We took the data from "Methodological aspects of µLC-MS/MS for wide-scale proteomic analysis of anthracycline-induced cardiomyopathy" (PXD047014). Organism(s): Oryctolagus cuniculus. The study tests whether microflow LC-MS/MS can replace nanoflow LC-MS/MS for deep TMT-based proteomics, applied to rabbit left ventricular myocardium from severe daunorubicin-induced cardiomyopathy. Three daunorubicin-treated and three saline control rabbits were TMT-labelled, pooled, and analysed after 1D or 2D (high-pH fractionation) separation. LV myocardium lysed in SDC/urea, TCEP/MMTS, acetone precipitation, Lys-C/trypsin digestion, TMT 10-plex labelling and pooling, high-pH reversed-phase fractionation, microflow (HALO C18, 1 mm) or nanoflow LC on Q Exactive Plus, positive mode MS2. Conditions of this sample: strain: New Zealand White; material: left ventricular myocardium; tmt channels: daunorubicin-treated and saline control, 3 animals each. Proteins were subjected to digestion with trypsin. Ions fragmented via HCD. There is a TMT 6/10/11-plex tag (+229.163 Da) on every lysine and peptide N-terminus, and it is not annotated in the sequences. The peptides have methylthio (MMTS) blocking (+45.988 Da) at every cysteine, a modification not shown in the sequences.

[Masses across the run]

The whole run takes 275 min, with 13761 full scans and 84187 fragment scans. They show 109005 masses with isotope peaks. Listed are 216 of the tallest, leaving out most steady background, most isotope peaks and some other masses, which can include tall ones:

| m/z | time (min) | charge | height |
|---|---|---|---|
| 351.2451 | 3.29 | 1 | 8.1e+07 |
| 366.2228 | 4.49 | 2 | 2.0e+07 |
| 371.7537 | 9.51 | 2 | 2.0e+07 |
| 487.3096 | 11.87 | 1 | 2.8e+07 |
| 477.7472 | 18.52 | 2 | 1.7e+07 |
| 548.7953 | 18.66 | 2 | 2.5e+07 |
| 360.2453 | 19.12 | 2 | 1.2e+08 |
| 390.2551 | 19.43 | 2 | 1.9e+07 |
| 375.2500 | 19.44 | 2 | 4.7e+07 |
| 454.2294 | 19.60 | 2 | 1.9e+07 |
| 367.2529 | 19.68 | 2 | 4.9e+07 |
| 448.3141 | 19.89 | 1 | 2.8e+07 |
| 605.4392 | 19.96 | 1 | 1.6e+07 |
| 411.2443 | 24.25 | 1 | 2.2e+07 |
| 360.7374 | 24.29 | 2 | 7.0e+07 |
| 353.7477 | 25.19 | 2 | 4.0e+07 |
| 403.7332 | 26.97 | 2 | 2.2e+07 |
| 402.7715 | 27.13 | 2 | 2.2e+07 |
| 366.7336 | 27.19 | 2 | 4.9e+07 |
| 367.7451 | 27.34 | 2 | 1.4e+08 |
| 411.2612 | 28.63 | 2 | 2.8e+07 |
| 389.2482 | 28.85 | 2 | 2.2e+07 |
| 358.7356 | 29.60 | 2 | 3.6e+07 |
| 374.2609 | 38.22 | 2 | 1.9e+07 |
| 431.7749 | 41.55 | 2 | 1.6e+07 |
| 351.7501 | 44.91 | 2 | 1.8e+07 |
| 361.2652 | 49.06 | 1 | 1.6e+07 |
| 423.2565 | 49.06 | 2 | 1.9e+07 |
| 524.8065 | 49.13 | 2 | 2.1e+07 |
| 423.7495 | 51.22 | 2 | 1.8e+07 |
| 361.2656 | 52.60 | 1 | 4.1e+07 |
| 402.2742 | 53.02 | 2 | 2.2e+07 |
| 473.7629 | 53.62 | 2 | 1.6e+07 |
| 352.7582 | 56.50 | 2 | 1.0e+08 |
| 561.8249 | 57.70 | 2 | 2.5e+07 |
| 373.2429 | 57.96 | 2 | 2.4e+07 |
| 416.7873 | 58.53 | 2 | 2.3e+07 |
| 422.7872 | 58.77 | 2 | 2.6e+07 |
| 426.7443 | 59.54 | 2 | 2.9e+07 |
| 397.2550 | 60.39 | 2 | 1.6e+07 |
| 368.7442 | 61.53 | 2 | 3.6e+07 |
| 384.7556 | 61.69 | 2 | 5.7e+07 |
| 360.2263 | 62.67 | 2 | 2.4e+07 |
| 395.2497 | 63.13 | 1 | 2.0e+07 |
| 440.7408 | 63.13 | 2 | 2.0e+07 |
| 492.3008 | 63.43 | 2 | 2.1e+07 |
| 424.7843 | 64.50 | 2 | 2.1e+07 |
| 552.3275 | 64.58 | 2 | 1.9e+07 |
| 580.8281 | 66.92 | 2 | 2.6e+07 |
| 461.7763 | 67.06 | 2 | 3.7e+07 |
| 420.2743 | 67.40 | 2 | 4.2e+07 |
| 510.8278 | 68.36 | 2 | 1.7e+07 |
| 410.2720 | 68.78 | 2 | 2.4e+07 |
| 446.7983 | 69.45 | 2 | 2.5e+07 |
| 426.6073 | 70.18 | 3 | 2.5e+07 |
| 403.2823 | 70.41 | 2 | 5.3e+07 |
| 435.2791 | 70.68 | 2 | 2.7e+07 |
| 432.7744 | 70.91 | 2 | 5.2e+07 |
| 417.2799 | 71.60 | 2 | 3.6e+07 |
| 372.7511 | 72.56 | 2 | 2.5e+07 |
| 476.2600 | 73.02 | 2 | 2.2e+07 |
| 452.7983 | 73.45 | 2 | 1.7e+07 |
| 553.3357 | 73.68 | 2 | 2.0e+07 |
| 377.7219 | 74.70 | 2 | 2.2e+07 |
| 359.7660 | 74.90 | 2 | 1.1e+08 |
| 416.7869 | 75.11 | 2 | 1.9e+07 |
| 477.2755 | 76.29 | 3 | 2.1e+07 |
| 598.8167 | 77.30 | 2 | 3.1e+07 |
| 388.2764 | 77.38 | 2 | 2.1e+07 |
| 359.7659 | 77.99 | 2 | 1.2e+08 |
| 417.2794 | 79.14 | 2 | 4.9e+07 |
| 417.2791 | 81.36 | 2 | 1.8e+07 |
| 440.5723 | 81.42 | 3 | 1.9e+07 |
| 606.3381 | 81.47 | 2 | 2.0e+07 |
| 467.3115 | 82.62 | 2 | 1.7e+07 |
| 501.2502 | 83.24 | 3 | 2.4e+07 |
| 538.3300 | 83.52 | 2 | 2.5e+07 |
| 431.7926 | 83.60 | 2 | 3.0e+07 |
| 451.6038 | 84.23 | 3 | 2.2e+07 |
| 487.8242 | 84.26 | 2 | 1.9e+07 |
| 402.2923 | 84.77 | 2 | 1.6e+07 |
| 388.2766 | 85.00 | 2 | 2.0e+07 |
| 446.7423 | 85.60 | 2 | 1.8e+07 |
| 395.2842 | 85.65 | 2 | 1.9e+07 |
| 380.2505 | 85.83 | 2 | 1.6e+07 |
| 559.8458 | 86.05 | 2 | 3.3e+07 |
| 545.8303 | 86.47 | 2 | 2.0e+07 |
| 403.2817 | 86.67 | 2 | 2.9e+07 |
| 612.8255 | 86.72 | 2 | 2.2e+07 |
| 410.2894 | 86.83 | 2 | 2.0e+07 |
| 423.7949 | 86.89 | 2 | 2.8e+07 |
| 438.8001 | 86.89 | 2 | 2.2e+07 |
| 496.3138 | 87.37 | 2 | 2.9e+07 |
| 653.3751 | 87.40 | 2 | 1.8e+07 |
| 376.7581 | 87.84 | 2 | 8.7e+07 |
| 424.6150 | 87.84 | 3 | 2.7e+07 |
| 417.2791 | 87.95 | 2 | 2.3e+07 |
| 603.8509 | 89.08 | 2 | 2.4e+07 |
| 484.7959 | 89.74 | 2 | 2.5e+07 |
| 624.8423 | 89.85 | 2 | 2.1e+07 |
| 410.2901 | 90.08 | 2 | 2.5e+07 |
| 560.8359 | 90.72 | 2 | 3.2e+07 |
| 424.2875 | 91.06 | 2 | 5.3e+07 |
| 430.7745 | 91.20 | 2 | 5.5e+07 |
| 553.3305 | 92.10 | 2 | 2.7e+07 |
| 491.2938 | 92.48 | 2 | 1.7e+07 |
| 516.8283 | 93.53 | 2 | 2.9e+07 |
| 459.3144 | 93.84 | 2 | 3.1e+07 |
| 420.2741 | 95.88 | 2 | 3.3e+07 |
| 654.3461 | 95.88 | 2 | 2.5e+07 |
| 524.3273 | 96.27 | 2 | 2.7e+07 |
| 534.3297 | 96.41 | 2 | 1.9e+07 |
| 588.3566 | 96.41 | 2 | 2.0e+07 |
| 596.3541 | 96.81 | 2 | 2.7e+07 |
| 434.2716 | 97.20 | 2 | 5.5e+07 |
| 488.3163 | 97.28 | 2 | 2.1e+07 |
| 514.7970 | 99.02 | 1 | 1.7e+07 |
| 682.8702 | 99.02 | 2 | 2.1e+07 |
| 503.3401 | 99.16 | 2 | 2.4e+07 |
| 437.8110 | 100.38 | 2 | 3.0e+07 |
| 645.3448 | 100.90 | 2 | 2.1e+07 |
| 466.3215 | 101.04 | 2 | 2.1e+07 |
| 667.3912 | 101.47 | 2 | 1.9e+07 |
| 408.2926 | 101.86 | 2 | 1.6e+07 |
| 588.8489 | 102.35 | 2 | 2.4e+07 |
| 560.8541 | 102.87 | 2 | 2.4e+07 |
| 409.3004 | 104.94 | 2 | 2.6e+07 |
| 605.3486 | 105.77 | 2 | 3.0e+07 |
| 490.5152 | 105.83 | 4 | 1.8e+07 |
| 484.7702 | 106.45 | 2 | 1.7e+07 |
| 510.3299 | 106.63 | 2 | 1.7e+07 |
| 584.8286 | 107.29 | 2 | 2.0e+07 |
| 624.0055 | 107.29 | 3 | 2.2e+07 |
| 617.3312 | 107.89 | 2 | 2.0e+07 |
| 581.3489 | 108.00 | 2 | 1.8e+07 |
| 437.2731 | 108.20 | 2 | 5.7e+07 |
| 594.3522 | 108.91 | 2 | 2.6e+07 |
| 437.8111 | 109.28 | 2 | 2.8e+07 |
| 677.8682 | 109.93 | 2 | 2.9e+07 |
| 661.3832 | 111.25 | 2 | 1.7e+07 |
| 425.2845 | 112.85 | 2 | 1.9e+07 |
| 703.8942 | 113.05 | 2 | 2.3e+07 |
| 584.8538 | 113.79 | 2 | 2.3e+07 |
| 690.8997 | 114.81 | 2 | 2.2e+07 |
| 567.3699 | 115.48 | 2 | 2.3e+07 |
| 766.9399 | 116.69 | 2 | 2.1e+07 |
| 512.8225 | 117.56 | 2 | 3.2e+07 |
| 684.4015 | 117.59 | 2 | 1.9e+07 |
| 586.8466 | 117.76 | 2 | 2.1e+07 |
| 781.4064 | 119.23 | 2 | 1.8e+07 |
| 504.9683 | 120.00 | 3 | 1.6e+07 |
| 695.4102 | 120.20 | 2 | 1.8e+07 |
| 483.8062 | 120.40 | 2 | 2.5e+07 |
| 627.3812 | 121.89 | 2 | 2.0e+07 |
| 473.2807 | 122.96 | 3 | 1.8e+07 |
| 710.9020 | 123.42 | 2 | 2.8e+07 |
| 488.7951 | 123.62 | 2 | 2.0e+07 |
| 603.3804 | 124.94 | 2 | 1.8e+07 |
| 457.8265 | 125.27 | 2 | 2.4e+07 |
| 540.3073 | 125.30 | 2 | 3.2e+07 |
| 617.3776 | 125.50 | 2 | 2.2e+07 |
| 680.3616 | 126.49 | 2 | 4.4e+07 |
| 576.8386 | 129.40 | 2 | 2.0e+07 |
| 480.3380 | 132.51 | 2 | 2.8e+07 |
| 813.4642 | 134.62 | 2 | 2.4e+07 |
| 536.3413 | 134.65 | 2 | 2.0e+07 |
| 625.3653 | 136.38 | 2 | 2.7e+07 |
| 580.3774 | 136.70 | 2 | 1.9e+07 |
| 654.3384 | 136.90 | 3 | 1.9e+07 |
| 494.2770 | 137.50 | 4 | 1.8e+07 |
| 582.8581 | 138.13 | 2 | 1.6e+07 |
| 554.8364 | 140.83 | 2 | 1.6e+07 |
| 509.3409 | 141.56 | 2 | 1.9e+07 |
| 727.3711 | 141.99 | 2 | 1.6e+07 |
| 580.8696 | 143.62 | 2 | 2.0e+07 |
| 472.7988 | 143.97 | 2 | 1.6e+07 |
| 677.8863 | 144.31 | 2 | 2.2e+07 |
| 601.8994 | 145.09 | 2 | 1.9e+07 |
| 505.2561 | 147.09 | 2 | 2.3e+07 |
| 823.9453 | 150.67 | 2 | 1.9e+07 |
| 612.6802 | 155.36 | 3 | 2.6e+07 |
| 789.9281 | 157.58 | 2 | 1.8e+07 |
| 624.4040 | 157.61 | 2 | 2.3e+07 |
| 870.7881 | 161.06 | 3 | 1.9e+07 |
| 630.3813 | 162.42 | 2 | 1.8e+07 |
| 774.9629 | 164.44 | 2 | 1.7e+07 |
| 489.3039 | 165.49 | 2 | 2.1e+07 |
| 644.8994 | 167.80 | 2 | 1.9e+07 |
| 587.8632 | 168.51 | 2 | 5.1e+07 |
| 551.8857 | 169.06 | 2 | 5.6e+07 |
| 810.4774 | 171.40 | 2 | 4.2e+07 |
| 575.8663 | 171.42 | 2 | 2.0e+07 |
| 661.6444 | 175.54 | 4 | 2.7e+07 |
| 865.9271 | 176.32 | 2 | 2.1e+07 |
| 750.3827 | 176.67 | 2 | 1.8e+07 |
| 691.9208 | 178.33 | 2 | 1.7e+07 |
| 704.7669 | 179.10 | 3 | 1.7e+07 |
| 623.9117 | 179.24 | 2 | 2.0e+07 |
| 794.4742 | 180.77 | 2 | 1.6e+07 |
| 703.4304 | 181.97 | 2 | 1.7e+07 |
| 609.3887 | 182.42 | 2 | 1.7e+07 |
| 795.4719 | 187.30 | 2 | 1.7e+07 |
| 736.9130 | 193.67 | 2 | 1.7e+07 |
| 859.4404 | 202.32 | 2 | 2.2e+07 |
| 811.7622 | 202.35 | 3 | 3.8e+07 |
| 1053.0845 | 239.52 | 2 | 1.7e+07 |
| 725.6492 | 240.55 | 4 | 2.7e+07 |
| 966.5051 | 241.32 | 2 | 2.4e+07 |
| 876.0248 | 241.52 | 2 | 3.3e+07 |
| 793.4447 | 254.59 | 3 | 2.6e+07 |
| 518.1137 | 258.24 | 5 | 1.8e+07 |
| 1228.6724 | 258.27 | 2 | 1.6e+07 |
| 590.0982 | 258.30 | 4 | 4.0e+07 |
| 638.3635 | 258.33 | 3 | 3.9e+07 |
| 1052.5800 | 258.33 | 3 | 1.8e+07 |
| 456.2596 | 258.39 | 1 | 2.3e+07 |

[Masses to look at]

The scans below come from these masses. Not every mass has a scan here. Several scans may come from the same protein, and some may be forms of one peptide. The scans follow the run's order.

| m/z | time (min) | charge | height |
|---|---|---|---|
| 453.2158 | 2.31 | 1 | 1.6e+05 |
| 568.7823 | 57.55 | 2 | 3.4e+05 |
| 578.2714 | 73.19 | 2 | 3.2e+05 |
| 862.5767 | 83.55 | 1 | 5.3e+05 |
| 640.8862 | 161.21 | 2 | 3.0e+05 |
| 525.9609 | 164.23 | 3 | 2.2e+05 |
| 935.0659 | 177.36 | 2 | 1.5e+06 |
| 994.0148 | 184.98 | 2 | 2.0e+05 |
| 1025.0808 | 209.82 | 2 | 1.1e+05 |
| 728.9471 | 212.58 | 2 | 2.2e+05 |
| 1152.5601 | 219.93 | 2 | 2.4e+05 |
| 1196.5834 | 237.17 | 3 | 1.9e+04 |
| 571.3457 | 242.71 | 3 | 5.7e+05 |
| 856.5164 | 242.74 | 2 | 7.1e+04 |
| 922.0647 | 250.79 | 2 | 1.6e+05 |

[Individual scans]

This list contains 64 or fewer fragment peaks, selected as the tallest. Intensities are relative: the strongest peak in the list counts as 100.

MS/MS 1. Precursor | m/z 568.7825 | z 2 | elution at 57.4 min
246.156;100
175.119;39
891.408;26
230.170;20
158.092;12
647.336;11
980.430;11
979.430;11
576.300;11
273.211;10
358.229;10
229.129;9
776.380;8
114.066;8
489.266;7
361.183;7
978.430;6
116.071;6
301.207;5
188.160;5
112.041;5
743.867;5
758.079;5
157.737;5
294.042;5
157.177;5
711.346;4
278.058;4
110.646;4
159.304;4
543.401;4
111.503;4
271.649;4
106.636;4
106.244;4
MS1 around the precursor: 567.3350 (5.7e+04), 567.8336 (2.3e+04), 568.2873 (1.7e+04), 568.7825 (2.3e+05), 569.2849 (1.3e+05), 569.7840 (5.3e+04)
Ions assigned: y1 (175.119) | y2 (246.156) | y3 (361.183) | b1 (301.207) | b2 (358.229) | b3 (489.266) | b4 (576.300) | b5 (647.336) | b6 (776.380) | b7 (891.408) | y1-NH3 (158.092) | y2-NH3 (229.129) | a1 (273.211) | whole tag (230.170)
Matches:
  AGMSAEDAR | very high
Protein: Glutathione S-transferase kappa 1 (GSTK1, U3KN22)

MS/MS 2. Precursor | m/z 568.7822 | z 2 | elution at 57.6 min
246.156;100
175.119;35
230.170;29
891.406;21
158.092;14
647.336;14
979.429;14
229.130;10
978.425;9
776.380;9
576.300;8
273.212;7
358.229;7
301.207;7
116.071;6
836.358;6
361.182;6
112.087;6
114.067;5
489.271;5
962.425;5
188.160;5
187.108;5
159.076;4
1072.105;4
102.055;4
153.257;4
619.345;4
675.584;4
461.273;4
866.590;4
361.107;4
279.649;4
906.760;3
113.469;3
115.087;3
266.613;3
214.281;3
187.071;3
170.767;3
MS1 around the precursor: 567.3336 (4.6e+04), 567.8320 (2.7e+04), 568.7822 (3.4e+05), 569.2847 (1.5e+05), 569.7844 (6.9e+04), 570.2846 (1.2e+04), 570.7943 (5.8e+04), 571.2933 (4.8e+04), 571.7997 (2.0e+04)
The same precursor as scan 1 and at about the same time. Shared peaks include scan 1's b3, b4, b5, b6, b7, y1, y2 and y3.
Ions assigned: y1 (175.119) | y2 (246.156) | y3 (361.182) | y8 (836.358) | b1 (301.207) | b2 (358.229) | b3 (489.271) | b4 (576.300) | b5 (647.336) | b6 (776.380) | b7 (891.406) | y1-NH3 (158.092) | y2-NH3 (229.130) | a1 (273.212) | a3 (461.273) | a5 (619.345) | int. SA (159.076) | int. DA (187.071) | immonium E (102.055) | immonium R-NH3 (112.087) | whole tag (230.170)
Matches:
  AGMSAEDAR | very high
Protein: Glutathione S-transferase kappa 1 (GSTK1, U3KN22)

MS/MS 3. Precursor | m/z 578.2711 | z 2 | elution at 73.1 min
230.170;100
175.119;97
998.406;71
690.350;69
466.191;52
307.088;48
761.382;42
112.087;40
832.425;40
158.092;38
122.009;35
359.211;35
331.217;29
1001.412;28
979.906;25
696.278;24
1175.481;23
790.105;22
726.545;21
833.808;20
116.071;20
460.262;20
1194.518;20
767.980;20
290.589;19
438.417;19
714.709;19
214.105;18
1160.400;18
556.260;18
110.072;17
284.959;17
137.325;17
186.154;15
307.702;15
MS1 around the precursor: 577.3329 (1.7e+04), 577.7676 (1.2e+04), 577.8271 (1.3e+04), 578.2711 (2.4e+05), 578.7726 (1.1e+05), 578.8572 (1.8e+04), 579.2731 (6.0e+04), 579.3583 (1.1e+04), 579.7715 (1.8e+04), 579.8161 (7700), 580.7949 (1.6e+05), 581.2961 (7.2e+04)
Ions assigned: y1 (175.119) | y4 (466.191) | y6 (696.278) | b1 (359.211) | b2 (460.262) | b4 (690.350) | b5 (761.382) | b6 (832.425) | y1-NH3 (158.092) | y2-NH3 (307.088) | a1 (331.217) | immonium R-NH3 (112.087) | whole tag (230.170)
Matches:
  ETTEAACR | very high
Protein: Glutathione S-transferase kappa 1 (GSTK1, U3KN22)

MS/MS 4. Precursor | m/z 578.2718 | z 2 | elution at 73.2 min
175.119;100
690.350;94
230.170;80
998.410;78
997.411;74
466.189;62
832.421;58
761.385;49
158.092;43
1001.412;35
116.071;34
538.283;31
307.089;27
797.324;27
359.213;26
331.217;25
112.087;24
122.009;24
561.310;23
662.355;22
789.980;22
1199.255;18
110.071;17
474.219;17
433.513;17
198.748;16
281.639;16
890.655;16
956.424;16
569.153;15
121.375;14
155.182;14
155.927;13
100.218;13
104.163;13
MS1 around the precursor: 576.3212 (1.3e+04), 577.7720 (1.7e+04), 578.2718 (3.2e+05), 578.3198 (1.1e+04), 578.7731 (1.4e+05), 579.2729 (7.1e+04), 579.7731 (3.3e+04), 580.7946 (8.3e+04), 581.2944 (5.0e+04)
The same precursor as scan 3 and at about the same time. Shared peaks include that scan's b1, b4, b5, b6, y1 and y4.
Ions assigned: y1 (175.119) | y4 (466.189) | y7 (797.324) | b1 (359.213) | b3 (561.310) | b4 (690.350) | b5 (761.385) | b6 (832.421) | y1-NH3 (158.092) | y2-NH3 (307.089) | a1 (331.217) | a4 (662.355) | immonium R-NH3 (112.087) | whole tag (230.170)
Matches:
  ETTEAACR | very high
Protein: Glutathione S-transferase kappa 1 (GSTK1, U3KN22)

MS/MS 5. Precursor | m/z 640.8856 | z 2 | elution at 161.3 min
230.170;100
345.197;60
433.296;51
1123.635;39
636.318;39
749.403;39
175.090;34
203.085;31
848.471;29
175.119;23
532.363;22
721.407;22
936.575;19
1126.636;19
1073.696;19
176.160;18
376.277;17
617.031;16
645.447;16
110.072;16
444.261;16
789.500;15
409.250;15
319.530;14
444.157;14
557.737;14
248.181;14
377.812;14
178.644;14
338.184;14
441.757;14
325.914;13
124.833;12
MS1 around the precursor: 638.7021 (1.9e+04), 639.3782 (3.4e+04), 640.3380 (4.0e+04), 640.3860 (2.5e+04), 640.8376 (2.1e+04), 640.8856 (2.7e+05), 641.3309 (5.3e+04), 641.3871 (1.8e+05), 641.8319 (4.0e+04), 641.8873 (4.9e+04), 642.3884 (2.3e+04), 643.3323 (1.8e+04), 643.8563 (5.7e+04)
Ions assigned: y1 (376.277) | y2 (433.296) | y3 (532.363) | y4 (645.447) | y6 (789.500) | y7 (936.575) | b1 (345.197) | b4 (636.318) | b5 (749.403) | b6 (848.471) | a5 (721.407) | whole tag (230.170)
Matches:
  DFSGLVGK | very high
Protein: Glutathione S-transferase kappa 1 (GSTK1, U3KN22)

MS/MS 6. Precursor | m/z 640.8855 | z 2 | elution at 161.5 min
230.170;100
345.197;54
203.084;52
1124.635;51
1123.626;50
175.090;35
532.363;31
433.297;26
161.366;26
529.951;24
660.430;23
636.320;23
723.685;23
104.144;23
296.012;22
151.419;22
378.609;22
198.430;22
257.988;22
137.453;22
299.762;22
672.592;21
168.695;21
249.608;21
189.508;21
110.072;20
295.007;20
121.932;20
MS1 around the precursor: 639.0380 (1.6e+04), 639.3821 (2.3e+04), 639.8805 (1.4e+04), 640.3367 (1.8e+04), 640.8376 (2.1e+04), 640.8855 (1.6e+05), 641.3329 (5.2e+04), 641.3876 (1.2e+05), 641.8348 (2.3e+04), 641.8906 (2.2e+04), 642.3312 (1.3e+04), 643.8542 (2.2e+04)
The same precursor as scan 5 and at about the same time. Recurring here: that scan's b1, b4, y2 and y3.
Ions assigned: y2 (433.297) | y3 (532.363) | b1 (345.197) | b4 (636.320) | whole tag (230.170)
Matches:
  DFSGLVGK | very high
Protein: Glutathione S-transferase kappa 1 (GSTK1, U3KN22)

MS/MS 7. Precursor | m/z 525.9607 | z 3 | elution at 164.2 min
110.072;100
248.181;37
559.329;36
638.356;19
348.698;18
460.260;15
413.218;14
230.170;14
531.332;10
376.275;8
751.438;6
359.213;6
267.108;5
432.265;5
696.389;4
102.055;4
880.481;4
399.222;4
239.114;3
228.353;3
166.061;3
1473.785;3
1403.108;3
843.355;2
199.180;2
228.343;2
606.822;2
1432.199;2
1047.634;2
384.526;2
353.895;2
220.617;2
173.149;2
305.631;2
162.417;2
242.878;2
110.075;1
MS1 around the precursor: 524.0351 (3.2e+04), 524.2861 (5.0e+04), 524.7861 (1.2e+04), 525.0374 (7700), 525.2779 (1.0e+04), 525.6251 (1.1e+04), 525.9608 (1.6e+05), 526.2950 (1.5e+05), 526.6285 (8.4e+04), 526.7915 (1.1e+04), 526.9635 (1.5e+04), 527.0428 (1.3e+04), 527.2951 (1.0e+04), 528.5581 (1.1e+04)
Ions assigned: no ion series assigned
Matches: no reliable match

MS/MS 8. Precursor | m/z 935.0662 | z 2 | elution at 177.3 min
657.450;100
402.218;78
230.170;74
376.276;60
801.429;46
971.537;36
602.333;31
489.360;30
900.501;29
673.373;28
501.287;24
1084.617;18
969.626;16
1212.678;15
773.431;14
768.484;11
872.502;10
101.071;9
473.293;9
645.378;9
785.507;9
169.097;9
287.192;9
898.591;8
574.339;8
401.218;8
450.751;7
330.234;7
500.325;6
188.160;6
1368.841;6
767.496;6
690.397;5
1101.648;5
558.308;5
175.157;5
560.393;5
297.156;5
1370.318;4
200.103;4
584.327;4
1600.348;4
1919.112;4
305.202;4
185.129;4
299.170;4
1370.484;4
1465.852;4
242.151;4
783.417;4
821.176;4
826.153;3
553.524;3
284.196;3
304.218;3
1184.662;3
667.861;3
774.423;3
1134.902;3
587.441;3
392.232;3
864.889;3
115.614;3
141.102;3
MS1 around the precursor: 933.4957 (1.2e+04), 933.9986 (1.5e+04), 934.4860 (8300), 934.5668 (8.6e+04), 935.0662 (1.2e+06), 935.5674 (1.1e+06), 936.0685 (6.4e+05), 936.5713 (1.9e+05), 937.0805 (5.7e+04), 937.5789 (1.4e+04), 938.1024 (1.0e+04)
Ions assigned: no ion series assigned
Matches: none found

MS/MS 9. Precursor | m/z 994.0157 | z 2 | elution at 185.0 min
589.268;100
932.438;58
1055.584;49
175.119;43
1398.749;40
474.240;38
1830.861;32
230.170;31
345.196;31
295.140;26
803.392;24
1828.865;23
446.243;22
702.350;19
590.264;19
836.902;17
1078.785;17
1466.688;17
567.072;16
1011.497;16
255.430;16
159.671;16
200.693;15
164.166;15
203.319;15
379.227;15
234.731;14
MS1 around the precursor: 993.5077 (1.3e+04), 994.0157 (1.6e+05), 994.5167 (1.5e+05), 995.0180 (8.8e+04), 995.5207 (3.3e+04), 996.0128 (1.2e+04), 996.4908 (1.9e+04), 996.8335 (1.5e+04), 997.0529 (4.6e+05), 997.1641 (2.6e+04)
Ions assigned: y1 (175.119) | y10 (1055.584) | y13 (1398.749) | b1 (345.196) | b2 (474.240) | b3 (589.268) | b4 (702.350) | b5 (803.392) | b6 (932.438) | b7-H2O (1011.497) | whole tag (230.170)
Matches:
  DEDITEPQSILAAAER | very high
Protein: Glutathione S-transferase kappa 1 (GSTK1, U3KN22)

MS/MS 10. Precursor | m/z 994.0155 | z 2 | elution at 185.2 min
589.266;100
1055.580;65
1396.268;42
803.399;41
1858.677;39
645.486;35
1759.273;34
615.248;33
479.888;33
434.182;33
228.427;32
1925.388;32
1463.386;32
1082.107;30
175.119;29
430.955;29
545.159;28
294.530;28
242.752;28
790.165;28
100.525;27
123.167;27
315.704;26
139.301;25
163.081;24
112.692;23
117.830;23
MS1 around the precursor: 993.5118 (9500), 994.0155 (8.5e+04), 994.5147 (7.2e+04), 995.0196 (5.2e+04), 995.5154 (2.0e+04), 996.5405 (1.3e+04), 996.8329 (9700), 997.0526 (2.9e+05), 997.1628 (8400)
The same precursor as scan 9 and at about the same time. The peaks in common include scan 9's b3, b5, y1 and y10.
Ions assigned: y1 (175.119) | y10 (1055.580) | b3 (589.266) | b5 (803.399)
Matches:
  DEDITEPQSILAAAER | high
Protein: Glutathione S-transferase kappa 1 (GSTK1, U3KN22)

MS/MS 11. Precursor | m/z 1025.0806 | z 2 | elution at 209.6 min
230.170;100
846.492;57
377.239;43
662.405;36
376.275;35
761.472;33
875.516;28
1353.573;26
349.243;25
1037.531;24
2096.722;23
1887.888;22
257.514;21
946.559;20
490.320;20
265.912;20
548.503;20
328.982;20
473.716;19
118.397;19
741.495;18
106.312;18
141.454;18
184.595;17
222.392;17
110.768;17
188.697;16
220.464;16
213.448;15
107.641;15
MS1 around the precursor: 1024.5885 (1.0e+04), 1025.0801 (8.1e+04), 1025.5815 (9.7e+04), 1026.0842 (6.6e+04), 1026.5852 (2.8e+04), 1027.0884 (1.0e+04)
Ions assigned: y1 (376.275) | y5 (846.492) | b1 (377.239) | b2 (490.320) | b4 (662.405) | b5 (761.472) | b6 (875.516) | b7 (946.559) | a1 (349.243) | whole tag (230.170)
Matches:
  FLTAVNAEQPEMLK | very high
Protein: Glutathione S-transferase kappa 1 (GSTK1, U3KN22)

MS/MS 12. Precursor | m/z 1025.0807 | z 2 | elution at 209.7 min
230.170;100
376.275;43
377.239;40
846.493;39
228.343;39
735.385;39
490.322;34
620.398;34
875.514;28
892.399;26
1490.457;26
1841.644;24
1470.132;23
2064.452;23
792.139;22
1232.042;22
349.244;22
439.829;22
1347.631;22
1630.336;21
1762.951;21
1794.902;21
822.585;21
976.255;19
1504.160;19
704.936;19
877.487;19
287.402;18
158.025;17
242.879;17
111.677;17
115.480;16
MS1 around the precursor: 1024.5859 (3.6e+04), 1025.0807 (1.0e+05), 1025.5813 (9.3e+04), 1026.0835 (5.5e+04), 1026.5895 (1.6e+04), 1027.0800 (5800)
The same precursor as scan 11 and at about the same time. Shared peaks include scan 11's b1, b2, b6, y1 and y5.
Ions assigned: y1 (376.275) | y3 (620.398) | y5 (846.493) | b1 (377.239) | b2 (490.322) | b6 (875.514) | a1 (349.244) | whole tag (230.170)
Matches:
  FLTAVNAEQPEMLK | high
Protein: Glutathione S-transferase kappa 1 (GSTK1, U3KN22)

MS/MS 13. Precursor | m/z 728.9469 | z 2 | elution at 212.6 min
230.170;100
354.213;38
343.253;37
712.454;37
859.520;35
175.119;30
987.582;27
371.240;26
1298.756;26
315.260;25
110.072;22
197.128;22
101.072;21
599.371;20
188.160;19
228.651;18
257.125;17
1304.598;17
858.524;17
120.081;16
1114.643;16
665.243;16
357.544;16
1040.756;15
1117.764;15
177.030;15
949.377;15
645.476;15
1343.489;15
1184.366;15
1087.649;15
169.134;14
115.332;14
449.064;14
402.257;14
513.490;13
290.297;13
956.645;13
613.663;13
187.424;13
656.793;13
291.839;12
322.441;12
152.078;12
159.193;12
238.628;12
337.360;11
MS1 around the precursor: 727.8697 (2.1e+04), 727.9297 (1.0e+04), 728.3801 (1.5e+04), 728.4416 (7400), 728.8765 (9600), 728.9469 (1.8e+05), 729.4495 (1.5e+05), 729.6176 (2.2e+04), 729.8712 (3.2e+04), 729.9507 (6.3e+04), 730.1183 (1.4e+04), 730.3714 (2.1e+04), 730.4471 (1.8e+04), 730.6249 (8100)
Ions assigned: y1 (175.119) | y3 (371.240) | y7 (858.524) | y9 (1114.643) | b1 (343.253) | b3 (599.371) | b4 (712.454) | b5 (859.520) | b6 (987.582) | y3-NH3 (354.213) | a1 (315.260) | immonium Q (101.072) | immonium F (120.081) | whole tag (230.170)
Matches:
  LQQLFQVPVR | very high
Protein: Glutathione S-transferase kappa 1 (GSTK1, U3KN22)

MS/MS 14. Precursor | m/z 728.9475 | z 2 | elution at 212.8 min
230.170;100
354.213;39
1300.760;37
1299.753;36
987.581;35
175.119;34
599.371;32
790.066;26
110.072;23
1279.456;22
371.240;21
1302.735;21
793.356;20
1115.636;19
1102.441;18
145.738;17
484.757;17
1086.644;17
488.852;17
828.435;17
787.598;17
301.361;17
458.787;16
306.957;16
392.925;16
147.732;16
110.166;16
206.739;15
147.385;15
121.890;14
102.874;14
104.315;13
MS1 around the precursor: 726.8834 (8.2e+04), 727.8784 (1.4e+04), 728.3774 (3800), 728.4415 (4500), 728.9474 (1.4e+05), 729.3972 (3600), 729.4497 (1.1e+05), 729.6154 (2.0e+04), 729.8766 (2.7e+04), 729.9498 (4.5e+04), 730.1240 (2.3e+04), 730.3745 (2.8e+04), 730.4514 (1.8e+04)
Same precursor as scan 13 and at about the same time. Recurring here: scan 13's b3, b6, y1 and y3.
Ions assigned: y1 (175.119) | y3 (371.240) | b3 (599.371) | b6 (987.581) | b7 (1086.644) | y3-NH3 (354.213) | whole tag (230.170)
Matches:
  LQQLFQVPVR | high
Protein: Glutathione S-transferase kappa 1 (GSTK1, U3KN22)

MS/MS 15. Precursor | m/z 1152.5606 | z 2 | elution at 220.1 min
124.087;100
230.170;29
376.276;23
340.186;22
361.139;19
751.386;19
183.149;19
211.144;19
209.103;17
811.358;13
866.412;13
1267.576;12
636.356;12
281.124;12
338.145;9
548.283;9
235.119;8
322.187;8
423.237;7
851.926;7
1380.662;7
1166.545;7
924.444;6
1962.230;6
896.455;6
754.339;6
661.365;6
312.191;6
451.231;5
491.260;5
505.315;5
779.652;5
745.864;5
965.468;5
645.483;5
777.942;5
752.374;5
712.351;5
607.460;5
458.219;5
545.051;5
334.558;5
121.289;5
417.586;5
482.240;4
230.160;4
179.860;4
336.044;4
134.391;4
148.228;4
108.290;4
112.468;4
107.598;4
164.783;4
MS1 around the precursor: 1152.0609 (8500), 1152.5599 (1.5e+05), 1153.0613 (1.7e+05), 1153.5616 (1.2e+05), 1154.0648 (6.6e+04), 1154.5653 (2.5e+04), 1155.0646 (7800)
Ions assigned: no ion series assigned
Matches: no reliable match

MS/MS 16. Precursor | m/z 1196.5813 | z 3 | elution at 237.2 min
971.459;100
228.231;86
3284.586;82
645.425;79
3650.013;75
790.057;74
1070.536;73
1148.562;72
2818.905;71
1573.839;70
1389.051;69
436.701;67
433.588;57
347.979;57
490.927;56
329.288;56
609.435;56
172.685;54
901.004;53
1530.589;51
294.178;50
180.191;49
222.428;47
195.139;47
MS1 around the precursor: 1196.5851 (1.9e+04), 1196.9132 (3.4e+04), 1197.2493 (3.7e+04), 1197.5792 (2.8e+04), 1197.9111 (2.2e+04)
Ions assigned: y10 (1148.562) | b6++ (436.701) | b7 (971.459) | b8 (1070.536)
Matches:
  GMHEMGVVPDQETYINYVFPSFDNVQSVR | low
Protein: Leucine-rich PPR motif-containing protein, mitochondrial (LRPPRC, G1T8M9), if the peptide is right

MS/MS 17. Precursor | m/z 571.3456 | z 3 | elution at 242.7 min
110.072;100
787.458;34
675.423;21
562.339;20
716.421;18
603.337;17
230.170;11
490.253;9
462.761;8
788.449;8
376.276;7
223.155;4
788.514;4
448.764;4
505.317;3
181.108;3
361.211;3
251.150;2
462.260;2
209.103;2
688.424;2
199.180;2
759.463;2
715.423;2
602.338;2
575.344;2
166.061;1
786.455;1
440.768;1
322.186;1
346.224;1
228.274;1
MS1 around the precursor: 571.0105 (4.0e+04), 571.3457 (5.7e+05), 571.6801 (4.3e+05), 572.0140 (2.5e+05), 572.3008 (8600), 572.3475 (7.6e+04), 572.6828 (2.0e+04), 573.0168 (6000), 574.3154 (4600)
Ions assigned: y1 (376.276) | y2 (505.317) | y3 (562.339) | y4 (675.423) | y5 (788.514) | b1 (361.211) | b2 (490.253) | b3 (603.337) | b4 (716.421) | b5 (787.458) | b6++ (462.761) | a2 (462.260) | a3 (575.344) | a4 (688.424) | a5 (759.463) | int. AH-CO (181.108) | int. AH (209.103) | int. HL-CO (223.155) | int. HL (251.150) | int. LAH (322.186) | immonium H (110.072) | whole tag (230.170)
Matches:
  MELLAHLLGEK | very high
Protein: Glutathione S-transferase kappa 1 (GSTK1, U3KN22)

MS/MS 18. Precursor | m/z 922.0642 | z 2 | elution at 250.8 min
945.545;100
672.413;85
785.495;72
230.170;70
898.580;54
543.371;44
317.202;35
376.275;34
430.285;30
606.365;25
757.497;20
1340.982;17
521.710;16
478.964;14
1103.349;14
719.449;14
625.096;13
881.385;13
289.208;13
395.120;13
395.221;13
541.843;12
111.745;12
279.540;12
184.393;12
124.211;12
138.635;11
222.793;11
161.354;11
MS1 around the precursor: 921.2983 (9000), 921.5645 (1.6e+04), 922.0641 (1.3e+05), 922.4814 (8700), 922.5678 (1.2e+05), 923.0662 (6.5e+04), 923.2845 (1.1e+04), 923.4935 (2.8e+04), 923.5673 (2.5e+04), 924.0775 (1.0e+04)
Ions assigned: y1 (376.275) | y3 (606.365) | y4 (719.449) | y6 (945.545) | b1 (317.202) | b2 (430.285) | b3 (543.371) | b4 (672.413) | b5 (785.495) | b6 (898.580) | a1 (289.208) | a5 (757.497) | whole tag (230.170)
Matches:
  SLLELIPELTEK | very high
Protein: Leucine-rich PPR motif-containing protein, mitochondrial (LRPPRC, G1T8M9)

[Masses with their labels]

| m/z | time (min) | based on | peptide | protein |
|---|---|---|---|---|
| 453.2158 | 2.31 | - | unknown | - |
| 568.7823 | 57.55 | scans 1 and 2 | AGMSAEDAR | GSTK1 |
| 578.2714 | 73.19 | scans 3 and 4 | ETTEAACR | GSTK1 |
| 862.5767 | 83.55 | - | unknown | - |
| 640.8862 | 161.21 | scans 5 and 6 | DFSGLVGK | GSTK1 |
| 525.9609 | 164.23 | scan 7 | unknown | - |
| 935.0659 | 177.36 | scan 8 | unknown | - |
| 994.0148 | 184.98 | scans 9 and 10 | DEDITEPQSILAAAER | GSTK1 |
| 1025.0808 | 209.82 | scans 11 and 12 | FLTAVNAEQPEMLK | GSTK1 |
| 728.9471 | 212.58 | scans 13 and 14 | LQQLFQVPVR | GSTK1 |
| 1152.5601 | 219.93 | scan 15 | unknown | - |
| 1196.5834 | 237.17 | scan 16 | GMHEMGVVPDQETYINYVFPSFDNVQSVR (uncertain) | LRPPRC, if the peptide is right |
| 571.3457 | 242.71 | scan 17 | MELLAHLLGEK | GSTK1 |
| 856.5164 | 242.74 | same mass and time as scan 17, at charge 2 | MELLAHLLGEK | GSTK1 |
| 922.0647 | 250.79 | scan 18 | SLLELIPELTEK | LRPPRC |

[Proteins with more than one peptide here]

- Scans 1, 2, 3, 4, 5, 6, 9, 10, 11, 12, 13, 14 and 17: 7 peptides of Glutathione S-transferase kappa 1 (GSTK1, U3KN22). These scans cover residues 204-213, 217-224, 232-245, 259-283, 300-307 and 333-343 of its 354 residues.